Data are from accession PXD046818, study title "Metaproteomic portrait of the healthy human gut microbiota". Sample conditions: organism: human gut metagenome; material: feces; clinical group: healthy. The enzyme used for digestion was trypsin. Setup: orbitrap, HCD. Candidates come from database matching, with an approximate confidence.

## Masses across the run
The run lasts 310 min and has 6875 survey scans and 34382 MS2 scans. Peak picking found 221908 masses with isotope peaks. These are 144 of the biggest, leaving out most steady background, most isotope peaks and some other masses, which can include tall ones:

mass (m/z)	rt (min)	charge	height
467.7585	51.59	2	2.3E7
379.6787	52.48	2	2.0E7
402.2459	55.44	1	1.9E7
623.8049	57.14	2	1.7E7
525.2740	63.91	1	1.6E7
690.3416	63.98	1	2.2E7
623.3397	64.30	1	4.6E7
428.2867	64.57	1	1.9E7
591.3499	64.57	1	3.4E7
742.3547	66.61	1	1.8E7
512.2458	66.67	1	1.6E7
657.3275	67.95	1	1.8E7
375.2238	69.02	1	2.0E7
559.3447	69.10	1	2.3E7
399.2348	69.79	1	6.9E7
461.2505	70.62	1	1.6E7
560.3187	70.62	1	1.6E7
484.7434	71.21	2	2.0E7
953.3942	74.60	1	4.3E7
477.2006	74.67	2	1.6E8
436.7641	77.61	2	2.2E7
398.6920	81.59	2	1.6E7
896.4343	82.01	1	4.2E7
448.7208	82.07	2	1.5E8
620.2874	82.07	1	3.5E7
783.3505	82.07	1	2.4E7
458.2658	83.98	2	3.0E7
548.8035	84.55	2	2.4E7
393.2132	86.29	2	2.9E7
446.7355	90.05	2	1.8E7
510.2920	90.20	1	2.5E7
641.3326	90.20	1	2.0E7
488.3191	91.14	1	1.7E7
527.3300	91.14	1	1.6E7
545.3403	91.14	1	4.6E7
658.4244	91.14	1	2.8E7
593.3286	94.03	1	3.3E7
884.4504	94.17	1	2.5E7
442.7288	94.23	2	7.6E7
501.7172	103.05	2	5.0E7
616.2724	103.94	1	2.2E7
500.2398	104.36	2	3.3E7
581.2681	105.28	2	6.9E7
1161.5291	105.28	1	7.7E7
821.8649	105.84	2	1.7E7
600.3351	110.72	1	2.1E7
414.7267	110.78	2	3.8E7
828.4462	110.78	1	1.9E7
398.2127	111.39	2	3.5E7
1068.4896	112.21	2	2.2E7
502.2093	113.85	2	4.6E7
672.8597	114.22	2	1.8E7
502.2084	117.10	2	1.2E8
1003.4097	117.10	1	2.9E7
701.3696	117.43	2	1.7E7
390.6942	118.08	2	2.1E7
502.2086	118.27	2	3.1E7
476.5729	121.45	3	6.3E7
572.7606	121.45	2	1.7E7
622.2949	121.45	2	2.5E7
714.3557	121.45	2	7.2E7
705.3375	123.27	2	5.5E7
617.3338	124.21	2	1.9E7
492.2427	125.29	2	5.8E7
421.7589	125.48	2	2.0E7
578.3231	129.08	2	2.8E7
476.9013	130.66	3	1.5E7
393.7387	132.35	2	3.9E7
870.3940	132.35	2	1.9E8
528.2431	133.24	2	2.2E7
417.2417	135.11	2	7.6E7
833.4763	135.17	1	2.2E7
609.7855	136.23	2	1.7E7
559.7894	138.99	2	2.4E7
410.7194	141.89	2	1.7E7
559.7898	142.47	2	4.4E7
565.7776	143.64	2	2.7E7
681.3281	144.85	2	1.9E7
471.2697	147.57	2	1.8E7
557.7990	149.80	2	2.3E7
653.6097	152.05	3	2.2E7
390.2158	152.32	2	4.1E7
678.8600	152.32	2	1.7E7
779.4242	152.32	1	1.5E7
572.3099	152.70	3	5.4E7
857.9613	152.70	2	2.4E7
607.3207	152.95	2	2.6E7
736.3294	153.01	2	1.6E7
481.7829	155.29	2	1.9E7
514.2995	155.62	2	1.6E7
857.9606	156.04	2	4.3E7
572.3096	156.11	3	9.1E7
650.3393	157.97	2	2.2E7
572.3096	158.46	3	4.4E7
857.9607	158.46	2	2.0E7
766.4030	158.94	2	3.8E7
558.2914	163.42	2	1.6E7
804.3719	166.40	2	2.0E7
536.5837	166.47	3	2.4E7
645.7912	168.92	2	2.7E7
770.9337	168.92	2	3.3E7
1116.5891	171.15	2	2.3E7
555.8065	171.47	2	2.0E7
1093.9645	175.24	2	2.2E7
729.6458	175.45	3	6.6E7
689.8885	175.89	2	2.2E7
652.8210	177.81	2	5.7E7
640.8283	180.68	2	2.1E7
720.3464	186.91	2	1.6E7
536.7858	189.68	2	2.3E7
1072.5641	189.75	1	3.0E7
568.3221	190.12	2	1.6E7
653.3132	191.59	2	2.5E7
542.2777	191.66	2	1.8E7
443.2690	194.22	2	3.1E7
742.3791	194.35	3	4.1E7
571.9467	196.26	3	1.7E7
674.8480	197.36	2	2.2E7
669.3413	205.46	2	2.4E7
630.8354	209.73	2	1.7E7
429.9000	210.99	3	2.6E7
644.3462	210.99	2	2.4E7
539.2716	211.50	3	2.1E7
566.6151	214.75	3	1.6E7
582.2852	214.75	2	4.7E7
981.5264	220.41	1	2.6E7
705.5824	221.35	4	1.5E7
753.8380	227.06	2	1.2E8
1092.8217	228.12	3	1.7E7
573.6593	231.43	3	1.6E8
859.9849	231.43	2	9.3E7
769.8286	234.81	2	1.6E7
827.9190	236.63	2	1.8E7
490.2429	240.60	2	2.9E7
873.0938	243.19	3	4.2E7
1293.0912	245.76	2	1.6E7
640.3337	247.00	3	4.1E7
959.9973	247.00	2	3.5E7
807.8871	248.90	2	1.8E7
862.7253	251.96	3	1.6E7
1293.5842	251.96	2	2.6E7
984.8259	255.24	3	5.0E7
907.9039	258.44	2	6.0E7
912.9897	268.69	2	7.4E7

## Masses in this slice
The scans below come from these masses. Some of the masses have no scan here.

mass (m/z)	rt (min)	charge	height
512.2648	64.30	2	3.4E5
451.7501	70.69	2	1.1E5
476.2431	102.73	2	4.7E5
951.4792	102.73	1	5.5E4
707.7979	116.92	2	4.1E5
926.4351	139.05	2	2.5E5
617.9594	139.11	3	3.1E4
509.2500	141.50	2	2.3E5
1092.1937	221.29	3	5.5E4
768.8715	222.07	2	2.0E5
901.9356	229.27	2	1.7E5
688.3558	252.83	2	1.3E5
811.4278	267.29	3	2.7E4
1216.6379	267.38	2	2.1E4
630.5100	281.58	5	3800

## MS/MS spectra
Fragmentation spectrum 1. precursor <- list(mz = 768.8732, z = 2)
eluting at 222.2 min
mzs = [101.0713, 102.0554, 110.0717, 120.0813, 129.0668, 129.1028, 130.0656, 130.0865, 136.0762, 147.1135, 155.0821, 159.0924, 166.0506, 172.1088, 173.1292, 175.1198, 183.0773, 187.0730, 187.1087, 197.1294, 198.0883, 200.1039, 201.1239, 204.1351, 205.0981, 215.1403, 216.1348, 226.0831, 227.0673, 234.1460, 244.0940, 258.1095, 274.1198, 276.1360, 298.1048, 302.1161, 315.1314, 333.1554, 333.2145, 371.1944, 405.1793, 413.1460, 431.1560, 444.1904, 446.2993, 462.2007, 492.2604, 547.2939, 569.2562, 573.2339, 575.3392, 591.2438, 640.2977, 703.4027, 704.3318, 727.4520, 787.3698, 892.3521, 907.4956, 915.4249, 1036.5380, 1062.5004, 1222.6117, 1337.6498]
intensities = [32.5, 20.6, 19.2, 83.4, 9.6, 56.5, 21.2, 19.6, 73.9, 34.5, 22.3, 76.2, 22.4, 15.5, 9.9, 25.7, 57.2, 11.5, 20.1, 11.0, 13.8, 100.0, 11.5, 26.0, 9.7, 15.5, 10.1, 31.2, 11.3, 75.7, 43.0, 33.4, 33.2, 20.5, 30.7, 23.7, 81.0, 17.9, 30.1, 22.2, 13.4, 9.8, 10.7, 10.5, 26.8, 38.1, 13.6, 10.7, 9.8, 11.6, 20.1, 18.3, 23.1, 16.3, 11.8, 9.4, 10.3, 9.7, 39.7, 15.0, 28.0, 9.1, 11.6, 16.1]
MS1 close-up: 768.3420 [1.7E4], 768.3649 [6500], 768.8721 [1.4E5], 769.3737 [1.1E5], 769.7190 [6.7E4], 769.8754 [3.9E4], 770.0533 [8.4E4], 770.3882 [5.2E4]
Interpreted peaks: 147.11 is y1 +K; 234.15 is y2 +S; 333.21 is y3 +V; 446.30 is y4 +L; 575.34 is y5 +E; 703.40 is y6 +Q; 907.50 is y8 +GF; 1036.54 is y9 +E; 1222.61 is y10 +W; 1337.65 is y11 +D; 200.10 is b2 +AQ; 315.13 is b3 +D; 129.10 is y1-18; 130.09 is y1-17; 216.13 is y2-18; 183.08 is b2-17; 298.10 is b3-17; 172.11 is a2; 187.07 is EG internal; 187.11 is VS internal; 205.10 is GF internal; 244.09 is QD internal; 258.11 is QE internal; 274.12 is DW-28 internal; 276.14 is FQ internal; 302.12 is DW internal; 333.16 is GFQ internal; 371.19 is QEL internal; 405.18 is FQE internal; 413.15 is DWE-18 internal; 431.16 is DWE internal; 462.20 is EGFQ internal; 101.07 is immonium Q; 102.06 is immonium E; 120.08 is immonium F; 159.09 is immonium W
Shortlist:
* AQDWEGFQELVSK [99%]

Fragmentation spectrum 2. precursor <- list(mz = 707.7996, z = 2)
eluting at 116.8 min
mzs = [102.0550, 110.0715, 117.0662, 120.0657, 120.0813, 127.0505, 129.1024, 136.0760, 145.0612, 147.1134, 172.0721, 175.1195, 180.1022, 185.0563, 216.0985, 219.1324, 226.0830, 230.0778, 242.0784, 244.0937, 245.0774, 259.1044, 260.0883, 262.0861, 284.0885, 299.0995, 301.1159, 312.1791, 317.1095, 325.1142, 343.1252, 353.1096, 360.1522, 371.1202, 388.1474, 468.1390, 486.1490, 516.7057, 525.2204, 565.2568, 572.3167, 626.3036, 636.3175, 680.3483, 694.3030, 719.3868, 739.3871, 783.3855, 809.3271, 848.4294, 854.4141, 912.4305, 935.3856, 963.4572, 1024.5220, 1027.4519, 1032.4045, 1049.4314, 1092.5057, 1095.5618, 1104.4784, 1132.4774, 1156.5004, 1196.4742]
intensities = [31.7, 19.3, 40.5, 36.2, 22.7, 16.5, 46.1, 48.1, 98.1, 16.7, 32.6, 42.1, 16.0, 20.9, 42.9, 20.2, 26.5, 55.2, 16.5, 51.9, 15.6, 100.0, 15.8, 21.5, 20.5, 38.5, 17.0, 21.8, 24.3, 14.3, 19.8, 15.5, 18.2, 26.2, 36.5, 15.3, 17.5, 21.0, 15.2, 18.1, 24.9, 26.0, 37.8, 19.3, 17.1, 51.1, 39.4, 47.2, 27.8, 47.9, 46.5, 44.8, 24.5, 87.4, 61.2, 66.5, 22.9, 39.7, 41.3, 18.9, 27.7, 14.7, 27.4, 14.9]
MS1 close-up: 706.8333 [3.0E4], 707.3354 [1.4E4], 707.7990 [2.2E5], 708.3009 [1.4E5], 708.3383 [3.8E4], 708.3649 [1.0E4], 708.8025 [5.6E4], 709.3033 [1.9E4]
Interpreted peaks: 120.07 is y1 +T; 219.13 is y2 +V; 636.32 is y5 +RNM[+15.9949]; 783.39 is y6 +F; 912.43 is y7 +E; 1027.45 is y8 +D; 1156.50 is y9 +E; 145.06 is b2 +SG; 259.10 is b3 +N; 388.15 is b4 +E; 935.39 is b8; 1049.43 is b9 +N; 525.22 is b9^2; 1196.47 is b10 +M[+15.9949]; 102.06 is y1-18; 572.32 is y5-64; 719.39 is y6-64; 848.43 is y7-64; 963.46 is y8-64; 1092.51 is y9-64; 127.05 is b2-18; 242.08 is b3-17; 371.12 is b4-17; 486.15 is b5-17; 1032.40 is b9-17; 516.71 is b9-17^2; 117.07 is a2; 360.15 is a4; 301.12 is GNE internal; 565.26 is FRNM[+15.9949] internal; 120.08 is immonium F
Shortlist:
* SGNEDEFRNM[+15.9949]VT [99%]

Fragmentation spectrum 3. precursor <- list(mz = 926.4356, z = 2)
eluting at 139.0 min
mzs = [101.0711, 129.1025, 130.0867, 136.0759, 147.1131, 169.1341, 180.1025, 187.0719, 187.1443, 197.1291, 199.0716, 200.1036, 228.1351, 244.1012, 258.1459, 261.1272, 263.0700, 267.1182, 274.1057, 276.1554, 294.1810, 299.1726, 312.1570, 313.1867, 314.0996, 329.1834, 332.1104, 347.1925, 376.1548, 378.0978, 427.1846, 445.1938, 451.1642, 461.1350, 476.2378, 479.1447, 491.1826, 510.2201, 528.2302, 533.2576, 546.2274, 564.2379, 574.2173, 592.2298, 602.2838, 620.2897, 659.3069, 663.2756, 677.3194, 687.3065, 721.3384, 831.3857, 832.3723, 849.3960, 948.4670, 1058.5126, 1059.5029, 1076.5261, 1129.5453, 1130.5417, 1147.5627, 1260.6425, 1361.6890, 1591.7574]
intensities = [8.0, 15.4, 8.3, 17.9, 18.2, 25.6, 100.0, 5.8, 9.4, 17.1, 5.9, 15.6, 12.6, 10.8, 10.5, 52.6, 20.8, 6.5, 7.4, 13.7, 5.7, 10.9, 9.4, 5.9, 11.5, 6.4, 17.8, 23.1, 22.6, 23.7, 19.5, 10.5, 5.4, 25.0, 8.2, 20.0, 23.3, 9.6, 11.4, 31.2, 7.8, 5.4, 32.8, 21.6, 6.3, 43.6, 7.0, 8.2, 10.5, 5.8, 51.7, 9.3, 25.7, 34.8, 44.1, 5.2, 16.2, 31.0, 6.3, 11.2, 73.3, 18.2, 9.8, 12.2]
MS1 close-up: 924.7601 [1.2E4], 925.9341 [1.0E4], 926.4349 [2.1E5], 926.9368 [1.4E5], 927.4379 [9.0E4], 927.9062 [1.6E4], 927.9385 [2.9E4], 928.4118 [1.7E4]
Interpreted peaks: 147.11 is y1 +K; 276.16 is y2 +E; 347.19 is y3 +A; 476.24 is y4 +E; 533.26 is y5 +G; 620.29 is y6 +S; 721.34 is y7 +T; 849.40 is y8 +Q; 948.47 is y9 +V; 1076.53 is y10 +Q; 1147.56 is y11 +A; 1260.64 is y12 +I; 1361.69 is y13 +T; 1591.76 is y15 +DD; 261.13 is b2 +LM[+15.9949]; 376.15 is b3 +D; 491.18 is b4 +D; 592.23 is b5 +T; 129.10 is y1-18; 130.09 is y1-17; 258.15 is y2-18; 329.18 is y3-18; 602.28 is y6-18; 831.39 is y8-18; 832.37 is y8-17; 1058.51 is y10-18; 1059.50 is y10-17; 1129.55 is y11-18; 1130.54 is y11-17; 197.13 is b2-64; 312.16 is b3-64; 427.18 is b4-64; 528.23 is b5-64; 574.22 is b5-18; 687.31 is b6-18; 564.24 is a5; 187.07 is GE internal; 200.10 is AQ internal; 228.14 is QV internal; 263.07 is M[+15.9949]D internal; 274.11 is SGE internal; 299.17 is AQV internal; 313.19 is IAQ internal; 314.10 is DDT-18 internal; 332.11 is DDT internal; 378.10 is M[+15.9949]DD internal; 445.19 is DDTI internal; 479.14 is M[+15.9949]DDT internal; 101.07 is immonium Q
Shortlist:
* LM[+15.9949]DDTIAQVQTSGEAEK [99%]

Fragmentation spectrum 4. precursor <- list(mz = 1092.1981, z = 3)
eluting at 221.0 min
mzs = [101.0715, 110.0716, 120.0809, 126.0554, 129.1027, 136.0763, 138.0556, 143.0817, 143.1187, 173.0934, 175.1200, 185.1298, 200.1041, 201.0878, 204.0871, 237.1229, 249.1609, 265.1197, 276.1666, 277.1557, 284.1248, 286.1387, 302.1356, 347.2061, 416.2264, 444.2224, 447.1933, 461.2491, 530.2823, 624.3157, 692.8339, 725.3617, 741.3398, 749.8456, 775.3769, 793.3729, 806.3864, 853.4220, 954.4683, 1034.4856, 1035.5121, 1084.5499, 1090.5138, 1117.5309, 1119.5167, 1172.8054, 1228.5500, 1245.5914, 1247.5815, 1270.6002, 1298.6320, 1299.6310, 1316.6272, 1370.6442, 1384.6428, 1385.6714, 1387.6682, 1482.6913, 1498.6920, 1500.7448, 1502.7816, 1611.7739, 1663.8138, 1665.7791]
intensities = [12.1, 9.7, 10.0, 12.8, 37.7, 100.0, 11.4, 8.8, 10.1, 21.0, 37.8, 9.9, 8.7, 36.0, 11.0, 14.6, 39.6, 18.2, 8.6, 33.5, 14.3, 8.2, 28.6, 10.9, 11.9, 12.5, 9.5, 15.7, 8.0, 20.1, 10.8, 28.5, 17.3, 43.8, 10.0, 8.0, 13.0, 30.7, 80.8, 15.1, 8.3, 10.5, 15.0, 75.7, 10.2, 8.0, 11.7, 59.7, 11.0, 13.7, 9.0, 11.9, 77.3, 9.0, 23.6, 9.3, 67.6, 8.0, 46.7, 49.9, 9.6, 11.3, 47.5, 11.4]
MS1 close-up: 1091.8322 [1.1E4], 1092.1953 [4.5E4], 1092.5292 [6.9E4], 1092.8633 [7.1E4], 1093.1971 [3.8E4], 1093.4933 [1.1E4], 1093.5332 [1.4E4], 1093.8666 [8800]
Interpreted peaks: 175.12 is y1 +R; 276.17 is y2 +T; 347.21 is y3 +A; 461.25 is y4 +N; 624.32 is y5 +Y; 725.36 is y6 +T; 853.42 is y7 +Q; 954.47 is y8 +T; 1117.53 is y9 +Y; 1245.59 is y10 +Q; 1316.63 is y11 +A; 1387.67 is y12 +A; 1500.74 is y13 +L; 1663.81 is y14 +Y; 201.09 is b2 +AE; 302.14 is b3 +T; 793.37 is b8; 1270.60 is b12; 1384.64 is b13 +N; 1498.69 is b14 +N; 749.85 is b14^2; 1611.77 is b15 +I; 806.39 is b15^2; 444.22 is y4-17; 1370.64 is y12-17; 284.12 is b3-18; 447.19 is b4-18; 741.34 is b14-17^2; 173.09 is a2; 143.08 is AA internal; 185.13 is LA internal; 200.10 is AQ internal; 237.12 is TY-28 internal; 249.16 is IY-28 internal; 265.12 is TY internal; 277.16 is IY internal; 101.07 is immonium Q; 136.08 is immonium Y
Shortlist:
* AETYTGGLKYDANNIYLAAQYTQTYNATR [99%]

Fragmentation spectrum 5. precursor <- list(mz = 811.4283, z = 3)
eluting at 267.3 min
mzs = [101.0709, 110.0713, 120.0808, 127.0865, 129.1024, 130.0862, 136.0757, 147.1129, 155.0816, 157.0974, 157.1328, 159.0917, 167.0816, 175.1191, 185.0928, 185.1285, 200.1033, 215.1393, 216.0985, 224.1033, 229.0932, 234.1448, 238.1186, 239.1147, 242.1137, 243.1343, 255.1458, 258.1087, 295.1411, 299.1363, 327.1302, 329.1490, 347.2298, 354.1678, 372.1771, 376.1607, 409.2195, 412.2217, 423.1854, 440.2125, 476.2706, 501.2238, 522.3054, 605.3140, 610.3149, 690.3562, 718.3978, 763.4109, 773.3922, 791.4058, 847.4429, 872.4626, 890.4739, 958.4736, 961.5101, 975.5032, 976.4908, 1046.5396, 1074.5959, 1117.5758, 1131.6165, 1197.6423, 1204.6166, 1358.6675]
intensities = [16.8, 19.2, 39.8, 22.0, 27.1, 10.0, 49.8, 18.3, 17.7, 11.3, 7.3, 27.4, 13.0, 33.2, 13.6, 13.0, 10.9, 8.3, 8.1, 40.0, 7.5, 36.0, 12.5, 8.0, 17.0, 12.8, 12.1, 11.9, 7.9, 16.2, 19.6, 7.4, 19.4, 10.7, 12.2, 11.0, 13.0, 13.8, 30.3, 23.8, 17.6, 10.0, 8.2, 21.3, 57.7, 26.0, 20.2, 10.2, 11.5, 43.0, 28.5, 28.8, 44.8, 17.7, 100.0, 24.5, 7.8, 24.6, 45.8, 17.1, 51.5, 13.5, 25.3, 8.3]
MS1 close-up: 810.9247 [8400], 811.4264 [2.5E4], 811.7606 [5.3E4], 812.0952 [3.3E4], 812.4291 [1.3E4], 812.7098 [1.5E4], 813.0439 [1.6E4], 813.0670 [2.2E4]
Interpreted peaks: 147.11 is y1 +K; 234.14 is y2 +S; 347.23 is y3 +L; 476.27 is y4 +E; 605.31 is y5 +E; 718.40 is y6 +L; 847.44 is y7 +E; 975.50 is y8 +Q; 1046.54 is y9 +A; 1117.58 is y10 +A; 1204.62 is y11 +S; 327.13 is b4; 440.21 is b5 +I; 690.36 is b7 +IH; 791.41 is b8 +T; 890.47 is b9 +V; 961.51 is b10 +A; 1074.60 is b11 +L; 1131.62 is b12 +G; 129.10 is y1-18; 130.09 is y1-17; 958.47 is y8-17; 423.19 is b5-17; 773.39 is b8-18; 872.46 is b9-18; 299.14 is a4; 412.22 is a5; 763.41 is a8; 127.09 is GP-28 internal; 155.08 is GP internal; 157.10 is PS-28 internal; 157.13 is AI-28 internal; 167.08 is PS-18 internal; 185.09 is PS internal; 185.13 is AI internal; 200.10 is AQ internal; 215.14 is EL-28 internal; 216.10 is SGA internal; 224.10 is GPS-18 internal; 239.11 is HT internal; 242.11 is GPS internal; 243.13 is EL internal; 258.11 is QE internal; 354.17 is ELE-18 internal; 372.18 is ELE internal; 409.22 is HTVA internal; 101.07 is immonium Q; 110.07 is immonium H
Shortlist:
* [-17.0265]-QSGAIIHTVALGPSAAQELEELSK [99%]

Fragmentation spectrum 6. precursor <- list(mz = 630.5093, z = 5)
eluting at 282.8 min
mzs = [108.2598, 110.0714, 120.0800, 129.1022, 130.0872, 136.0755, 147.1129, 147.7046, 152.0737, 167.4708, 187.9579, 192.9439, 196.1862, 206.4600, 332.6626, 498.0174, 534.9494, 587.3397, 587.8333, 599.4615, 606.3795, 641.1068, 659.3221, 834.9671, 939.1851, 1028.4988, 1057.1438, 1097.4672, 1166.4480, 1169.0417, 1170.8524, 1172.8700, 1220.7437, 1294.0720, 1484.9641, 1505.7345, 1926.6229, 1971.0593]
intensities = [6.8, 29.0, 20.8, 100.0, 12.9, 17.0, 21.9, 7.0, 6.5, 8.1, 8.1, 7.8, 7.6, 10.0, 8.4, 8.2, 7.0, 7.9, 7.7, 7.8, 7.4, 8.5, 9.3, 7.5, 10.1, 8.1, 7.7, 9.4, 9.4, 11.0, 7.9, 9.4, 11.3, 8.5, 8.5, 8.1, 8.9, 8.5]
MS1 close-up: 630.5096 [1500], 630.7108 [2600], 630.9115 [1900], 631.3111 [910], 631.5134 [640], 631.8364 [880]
Interpreted peaks: nothing assigned
Shortlist: unidentified

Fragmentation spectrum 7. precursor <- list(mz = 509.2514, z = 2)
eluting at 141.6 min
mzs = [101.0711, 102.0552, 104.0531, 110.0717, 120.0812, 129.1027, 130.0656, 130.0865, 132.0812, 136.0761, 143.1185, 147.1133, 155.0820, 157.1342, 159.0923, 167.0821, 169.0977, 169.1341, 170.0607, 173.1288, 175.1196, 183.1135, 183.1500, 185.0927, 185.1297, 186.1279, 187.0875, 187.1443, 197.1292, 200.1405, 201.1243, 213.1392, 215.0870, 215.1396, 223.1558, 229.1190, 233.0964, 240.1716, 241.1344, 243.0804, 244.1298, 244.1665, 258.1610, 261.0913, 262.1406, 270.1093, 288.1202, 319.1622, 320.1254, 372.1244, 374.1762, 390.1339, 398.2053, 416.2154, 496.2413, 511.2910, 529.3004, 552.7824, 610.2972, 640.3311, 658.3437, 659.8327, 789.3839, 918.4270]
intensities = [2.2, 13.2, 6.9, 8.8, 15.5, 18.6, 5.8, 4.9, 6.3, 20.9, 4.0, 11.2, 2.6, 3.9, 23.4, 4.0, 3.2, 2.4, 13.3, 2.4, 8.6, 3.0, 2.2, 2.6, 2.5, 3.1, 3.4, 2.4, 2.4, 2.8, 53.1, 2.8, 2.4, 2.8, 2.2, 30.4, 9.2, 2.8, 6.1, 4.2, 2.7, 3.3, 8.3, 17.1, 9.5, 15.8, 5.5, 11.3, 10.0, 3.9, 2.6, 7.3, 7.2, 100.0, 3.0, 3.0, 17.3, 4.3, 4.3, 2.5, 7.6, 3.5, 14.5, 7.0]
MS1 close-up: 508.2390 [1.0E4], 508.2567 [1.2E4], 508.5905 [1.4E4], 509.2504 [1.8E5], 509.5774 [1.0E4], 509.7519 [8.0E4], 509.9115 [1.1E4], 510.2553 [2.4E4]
Interpreted peaks: 147.11 is y1 +K; 262.14 is y2 +D; 319.16 is y3 +G; 416.22 is y4 +P; 529.30 is y5 +L; 658.34 is y6 +E; 789.38 is y7 +M; 918.43 is y8 +E; 229.12 is b2 +VE; 129.10 is y1-18; 130.09 is y1-17; 244.13 is y2-18; 398.21 is y4-18; 511.29 is y5-18; 640.33 is y6-18; 201.12 is a2; 155.08 is PG internal; 233.10 is EM-28 internal; 243.08 is EM-18 internal; 261.09 is EM internal; 270.11 is PGD internal; 372.12 is EME-18 internal; 374.18 is MEL internal; 390.13 is EME internal; 102.06 is immonium E; 104.05 is immonium M
Shortlist:
* VEMELPGDK [99%]

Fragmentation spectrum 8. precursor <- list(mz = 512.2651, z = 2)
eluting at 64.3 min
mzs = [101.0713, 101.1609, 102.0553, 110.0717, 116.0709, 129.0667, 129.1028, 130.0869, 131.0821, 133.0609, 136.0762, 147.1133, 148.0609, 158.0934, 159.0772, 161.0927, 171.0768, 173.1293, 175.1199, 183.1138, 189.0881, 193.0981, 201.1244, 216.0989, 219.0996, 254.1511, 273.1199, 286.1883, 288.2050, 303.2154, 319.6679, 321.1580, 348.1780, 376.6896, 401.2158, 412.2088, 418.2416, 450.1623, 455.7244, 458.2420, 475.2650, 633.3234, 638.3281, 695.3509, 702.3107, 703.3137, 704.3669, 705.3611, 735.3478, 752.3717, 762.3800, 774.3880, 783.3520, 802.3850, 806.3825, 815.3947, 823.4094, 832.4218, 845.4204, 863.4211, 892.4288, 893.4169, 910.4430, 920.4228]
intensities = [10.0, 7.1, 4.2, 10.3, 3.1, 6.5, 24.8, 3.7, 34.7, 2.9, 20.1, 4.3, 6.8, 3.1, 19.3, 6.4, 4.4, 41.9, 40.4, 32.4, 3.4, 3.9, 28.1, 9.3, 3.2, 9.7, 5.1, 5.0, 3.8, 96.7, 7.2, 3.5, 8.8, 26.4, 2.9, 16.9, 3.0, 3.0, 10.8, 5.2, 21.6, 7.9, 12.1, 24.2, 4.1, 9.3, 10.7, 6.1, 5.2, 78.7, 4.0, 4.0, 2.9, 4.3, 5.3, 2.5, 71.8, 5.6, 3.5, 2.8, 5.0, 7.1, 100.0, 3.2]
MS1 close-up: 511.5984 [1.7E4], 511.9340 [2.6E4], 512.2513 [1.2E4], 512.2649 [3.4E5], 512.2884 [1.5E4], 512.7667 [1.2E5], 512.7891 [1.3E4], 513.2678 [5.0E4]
Interpreted peaks: 175.12 is y1 +R; 303.22 is y2 +K; 418.24 is y3 +D; 475.27 is y4 +G; 638.33 is y5 +Y; 319.67 is y5^2; 695.35 is y6 +G; 348.18 is y6^2; 752.37 is y7 +G; 376.69 is y7^2; 823.41 is y8 +A; 412.21 is y8^2; 910.44 is y9 +S; 455.72 is y9^2; 201.12 is b2 +IS; 158.09 is y1-17; 286.19 is y2-17; 401.22 is y3-17; 458.24 is y4-17; 735.35 is y7-17; 806.38 is y8-17; 892.43 is y9-18; 893.42 is y9-17; 183.11 is b2-18; 254.15 is b3-18; 703.31 is b8-18; 173.13 is a2; 101.07 is AG-28 internal; 129.07 is AG internal; 131.08 is SA-28 internal; 159.08 is SA internal; 216.10 is SAG internal; 273.12 is SAGG internal; 136.08 is immonium Y
Shortlist:
* ISAGGYGDKR [99%]

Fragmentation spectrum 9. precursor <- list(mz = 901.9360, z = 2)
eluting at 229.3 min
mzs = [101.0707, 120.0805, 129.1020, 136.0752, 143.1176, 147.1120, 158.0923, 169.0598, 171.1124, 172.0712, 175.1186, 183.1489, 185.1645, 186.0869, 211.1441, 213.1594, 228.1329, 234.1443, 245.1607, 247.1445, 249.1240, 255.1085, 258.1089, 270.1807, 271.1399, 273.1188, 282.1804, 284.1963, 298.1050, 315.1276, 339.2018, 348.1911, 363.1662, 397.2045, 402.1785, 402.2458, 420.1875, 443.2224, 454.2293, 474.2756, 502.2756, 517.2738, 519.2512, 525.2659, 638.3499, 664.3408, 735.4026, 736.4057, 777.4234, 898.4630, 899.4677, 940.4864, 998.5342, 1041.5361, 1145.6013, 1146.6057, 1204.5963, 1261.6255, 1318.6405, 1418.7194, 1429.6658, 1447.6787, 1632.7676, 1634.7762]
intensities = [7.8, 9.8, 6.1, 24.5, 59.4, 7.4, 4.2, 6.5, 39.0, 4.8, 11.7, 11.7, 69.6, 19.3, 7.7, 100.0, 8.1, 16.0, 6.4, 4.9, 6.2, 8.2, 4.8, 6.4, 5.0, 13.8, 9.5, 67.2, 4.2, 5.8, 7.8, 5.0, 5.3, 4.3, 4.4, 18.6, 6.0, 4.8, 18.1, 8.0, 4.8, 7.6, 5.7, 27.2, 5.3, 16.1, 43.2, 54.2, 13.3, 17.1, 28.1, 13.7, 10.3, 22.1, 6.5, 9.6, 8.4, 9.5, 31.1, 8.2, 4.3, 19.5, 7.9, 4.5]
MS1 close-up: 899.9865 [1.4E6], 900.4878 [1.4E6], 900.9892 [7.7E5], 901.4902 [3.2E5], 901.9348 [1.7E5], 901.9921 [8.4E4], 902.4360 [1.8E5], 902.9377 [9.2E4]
Interpreted peaks: 175.12 is y1 +R; 402.25 is y3 +LN; 517.27 is y4 +D; 664.34 is y5 +F; 777.42 is y6 +I; 940.49 is y7 +Y; 1041.54 is y8 +T; 1204.60 is y9 +Y; 1261.63 is y10 +G; 1318.64 is y11 +G; 1447.68 is y12 +E; 1632.77 is y14 +GQ; 171.11 is b2 +AV; 228.13 is b3 +G; 158.09 is y1-17; 1429.67 is y12-18; 143.12 is a2; 315.13 is GQE internal; 525.27 is TYIF internal; 101.07 is immonium Q; 120.08 is immonium F; 136.08 is immonium Y
Shortlist:
* AVGQEGGYTYIFDLNR [99%]

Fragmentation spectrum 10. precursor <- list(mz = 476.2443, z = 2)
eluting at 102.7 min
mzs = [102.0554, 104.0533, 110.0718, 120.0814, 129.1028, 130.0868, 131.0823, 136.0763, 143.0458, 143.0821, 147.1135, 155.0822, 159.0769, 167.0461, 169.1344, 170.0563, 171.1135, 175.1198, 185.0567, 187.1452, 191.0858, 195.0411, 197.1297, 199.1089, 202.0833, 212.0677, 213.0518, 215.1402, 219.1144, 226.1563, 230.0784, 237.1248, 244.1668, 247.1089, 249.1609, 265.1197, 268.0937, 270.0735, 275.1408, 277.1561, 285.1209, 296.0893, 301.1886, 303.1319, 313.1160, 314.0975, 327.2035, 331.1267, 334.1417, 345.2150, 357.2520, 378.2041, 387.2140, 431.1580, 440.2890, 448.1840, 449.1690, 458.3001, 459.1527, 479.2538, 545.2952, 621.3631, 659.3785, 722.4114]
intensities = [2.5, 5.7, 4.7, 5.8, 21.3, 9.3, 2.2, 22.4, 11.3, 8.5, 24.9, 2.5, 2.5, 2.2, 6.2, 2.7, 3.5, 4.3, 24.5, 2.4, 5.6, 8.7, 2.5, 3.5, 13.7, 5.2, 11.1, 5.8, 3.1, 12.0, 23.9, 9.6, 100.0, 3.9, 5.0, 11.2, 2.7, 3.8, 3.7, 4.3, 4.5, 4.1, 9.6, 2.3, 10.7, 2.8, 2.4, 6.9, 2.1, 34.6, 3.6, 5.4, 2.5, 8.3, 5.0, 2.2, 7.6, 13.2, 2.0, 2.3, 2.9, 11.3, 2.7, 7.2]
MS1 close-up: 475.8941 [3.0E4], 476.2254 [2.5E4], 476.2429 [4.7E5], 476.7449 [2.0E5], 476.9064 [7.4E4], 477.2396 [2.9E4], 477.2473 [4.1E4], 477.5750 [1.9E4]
Interpreted peaks: 147.11 is y1 +K; 244.17 is y2 +P; 345.22 is y3 +T; 458.30 is y4 +I; 621.36 is y5 +Y; 722.41 is y6 +T; 230.08 is b2 +DN; 331.13 is b3 +T; 129.10 is y1-18; 130.09 is y1-17; 226.16 is y2-18; 327.20 is y3-18; 440.29 is y4-18; 212.07 is b2-18; 213.05 is b2-17; 313.12 is b3-18; 314.10 is b3-17; 202.08 is a2; 303.13 is a3; 171.11 is TP-28 internal; 187.15 is IT-28 internal; 197.13 is IT-18 internal; 199.11 is TP internal; 215.14 is IT internal; 237.12 is TY-28 internal; 247.11 is TY-18 internal; 249.16 is YI-28 internal; 265.12 is TY internal; 277.16 is YI internal; 378.20 is TYI internal; 479.25 is TYIT internal; 136.08 is immonium Y
Shortlist:
* DNTYITPK [98%]

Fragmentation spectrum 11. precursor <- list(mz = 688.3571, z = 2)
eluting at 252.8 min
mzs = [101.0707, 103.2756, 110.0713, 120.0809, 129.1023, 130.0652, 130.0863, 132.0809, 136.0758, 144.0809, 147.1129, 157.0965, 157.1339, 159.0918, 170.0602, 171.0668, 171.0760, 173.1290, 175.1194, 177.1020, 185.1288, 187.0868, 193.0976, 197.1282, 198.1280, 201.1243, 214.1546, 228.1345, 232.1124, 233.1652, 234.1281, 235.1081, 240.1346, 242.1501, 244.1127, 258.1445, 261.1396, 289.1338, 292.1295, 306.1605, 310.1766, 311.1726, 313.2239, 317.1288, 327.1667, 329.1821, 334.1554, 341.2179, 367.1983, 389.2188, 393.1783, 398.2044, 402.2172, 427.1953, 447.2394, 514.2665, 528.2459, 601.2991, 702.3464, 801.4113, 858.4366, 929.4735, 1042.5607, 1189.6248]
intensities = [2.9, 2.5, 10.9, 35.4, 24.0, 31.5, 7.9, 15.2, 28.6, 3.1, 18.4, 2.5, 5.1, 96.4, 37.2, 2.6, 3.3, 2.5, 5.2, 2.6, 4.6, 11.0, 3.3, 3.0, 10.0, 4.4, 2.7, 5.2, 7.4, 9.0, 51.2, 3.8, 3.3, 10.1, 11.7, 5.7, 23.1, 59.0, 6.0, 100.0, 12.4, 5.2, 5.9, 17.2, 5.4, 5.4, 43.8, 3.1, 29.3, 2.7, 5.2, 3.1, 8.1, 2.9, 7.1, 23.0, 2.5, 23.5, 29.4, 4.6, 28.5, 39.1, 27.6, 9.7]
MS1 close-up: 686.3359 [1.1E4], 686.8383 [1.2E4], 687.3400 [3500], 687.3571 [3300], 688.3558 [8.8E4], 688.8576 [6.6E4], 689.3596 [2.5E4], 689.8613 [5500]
Interpreted peaks: 147.11 is y1 +K; 310.18 is y2 +Y; 367.20 is y3 +G; 514.27 is y4 +F; 601.30 is y5 +S; 702.35 is y6 +T; 801.41 is y7 +V; 858.44 is y8 +G; 929.47 is y9 +A; 1042.56 is y10 +L; 1189.62 is y11 +F; 334.16 is b2 +WF; 447.24 is b3 +L; 129.10 is y1-18; 130.09 is y1-17; 306.16 is a2; 157.10 is GV internal; 157.13 is LA-28 internal; 173.13 is VT-28 internal; 185.13 is LA internal; 201.12 is VT internal; 228.13 is AGV internal; 235.11 is SF internal; 240.13 is GVT-18 internal; 242.15 is LAG internal; 258.14 is GVT internal; 292.13 is SFG internal; 329.18 is AGVT internal; 341.22 is LAGV internal; 389.22 is FLAG internal; 393.18 is TSFG internal; 120.08 is immonium F; 136.08 is immonium Y; 159.09 is immonium W
Shortlist:
* WFLAGVTSFGYK [99%]

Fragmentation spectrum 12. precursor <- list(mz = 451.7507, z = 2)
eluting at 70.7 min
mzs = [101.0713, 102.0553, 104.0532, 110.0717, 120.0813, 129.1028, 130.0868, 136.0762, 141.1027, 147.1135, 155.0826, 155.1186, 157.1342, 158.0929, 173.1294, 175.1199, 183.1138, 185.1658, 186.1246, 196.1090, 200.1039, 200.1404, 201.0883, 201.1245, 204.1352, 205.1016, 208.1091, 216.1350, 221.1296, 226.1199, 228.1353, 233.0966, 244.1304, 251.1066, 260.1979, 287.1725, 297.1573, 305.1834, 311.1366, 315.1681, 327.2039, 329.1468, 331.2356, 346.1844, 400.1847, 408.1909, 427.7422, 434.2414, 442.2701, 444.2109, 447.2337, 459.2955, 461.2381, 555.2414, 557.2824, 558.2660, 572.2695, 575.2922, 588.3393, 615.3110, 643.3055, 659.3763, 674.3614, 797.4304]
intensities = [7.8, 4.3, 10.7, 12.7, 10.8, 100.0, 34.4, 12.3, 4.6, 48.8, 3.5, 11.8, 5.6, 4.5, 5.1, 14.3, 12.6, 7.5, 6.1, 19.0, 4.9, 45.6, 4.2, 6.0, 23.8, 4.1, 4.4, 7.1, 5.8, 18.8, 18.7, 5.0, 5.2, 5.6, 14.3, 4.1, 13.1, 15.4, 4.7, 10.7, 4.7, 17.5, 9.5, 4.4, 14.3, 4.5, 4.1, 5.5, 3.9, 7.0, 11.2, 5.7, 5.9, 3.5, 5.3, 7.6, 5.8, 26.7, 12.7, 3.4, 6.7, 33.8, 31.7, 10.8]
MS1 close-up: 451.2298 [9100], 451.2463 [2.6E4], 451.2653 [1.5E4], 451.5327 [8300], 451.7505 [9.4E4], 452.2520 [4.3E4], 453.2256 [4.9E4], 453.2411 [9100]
Interpreted peaks: 147.11 is y1 +K; 260.20 is y2 +L; 331.24 is y3 +A; 459.30 is y4 +Q; 659.38 is y6 +EA; 244.13 is b2 +KD; 444.21 is b4 +EA; 572.27 is b5 +Q; 643.31 is b6 +A; 129.10 is y1-18; 130.09 is y1-17; 442.27 is y4-17; 226.12 is b2-18; 555.24 is b5-17; 216.14 is a2; 615.31 is a6; 311.14 is EAQ-18 internal; 329.15 is EAQ internal; 400.18 is EAQA internal; 101.07 is immonium Q; 102.06 is immonium E
Shortlist:
* KDEAQALK [75%]

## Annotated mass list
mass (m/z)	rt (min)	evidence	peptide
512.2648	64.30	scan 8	ISAGGYGDKR
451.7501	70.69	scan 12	KDEAQALK (uncertain)
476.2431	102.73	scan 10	DNTYITPK
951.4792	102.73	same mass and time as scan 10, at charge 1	DNTYITPK
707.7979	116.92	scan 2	SGNEDEFRNM[+15.9949]VT
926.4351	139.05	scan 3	LM[+15.9949]DDTIAQVQTSGEAEK
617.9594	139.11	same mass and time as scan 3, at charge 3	LM[+15.9949]DDTIAQVQTSGEAEK
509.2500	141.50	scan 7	VEMELPGDK
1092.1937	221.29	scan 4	AETYTGGLKYDANNIYLAAQYTQTYNATR
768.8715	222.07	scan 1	AQDWEGFQELVSK
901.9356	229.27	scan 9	AVGQEGGYTYIFDLNR
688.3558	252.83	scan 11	WFLAGVTSFGYK
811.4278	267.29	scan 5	[-17.0265]-QSGAIIHTVALGPSAAQELEELSK
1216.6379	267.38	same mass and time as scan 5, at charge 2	[-17.0265]-QSGAIIHTVALGPSAAQELEELSK
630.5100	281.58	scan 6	unlabelled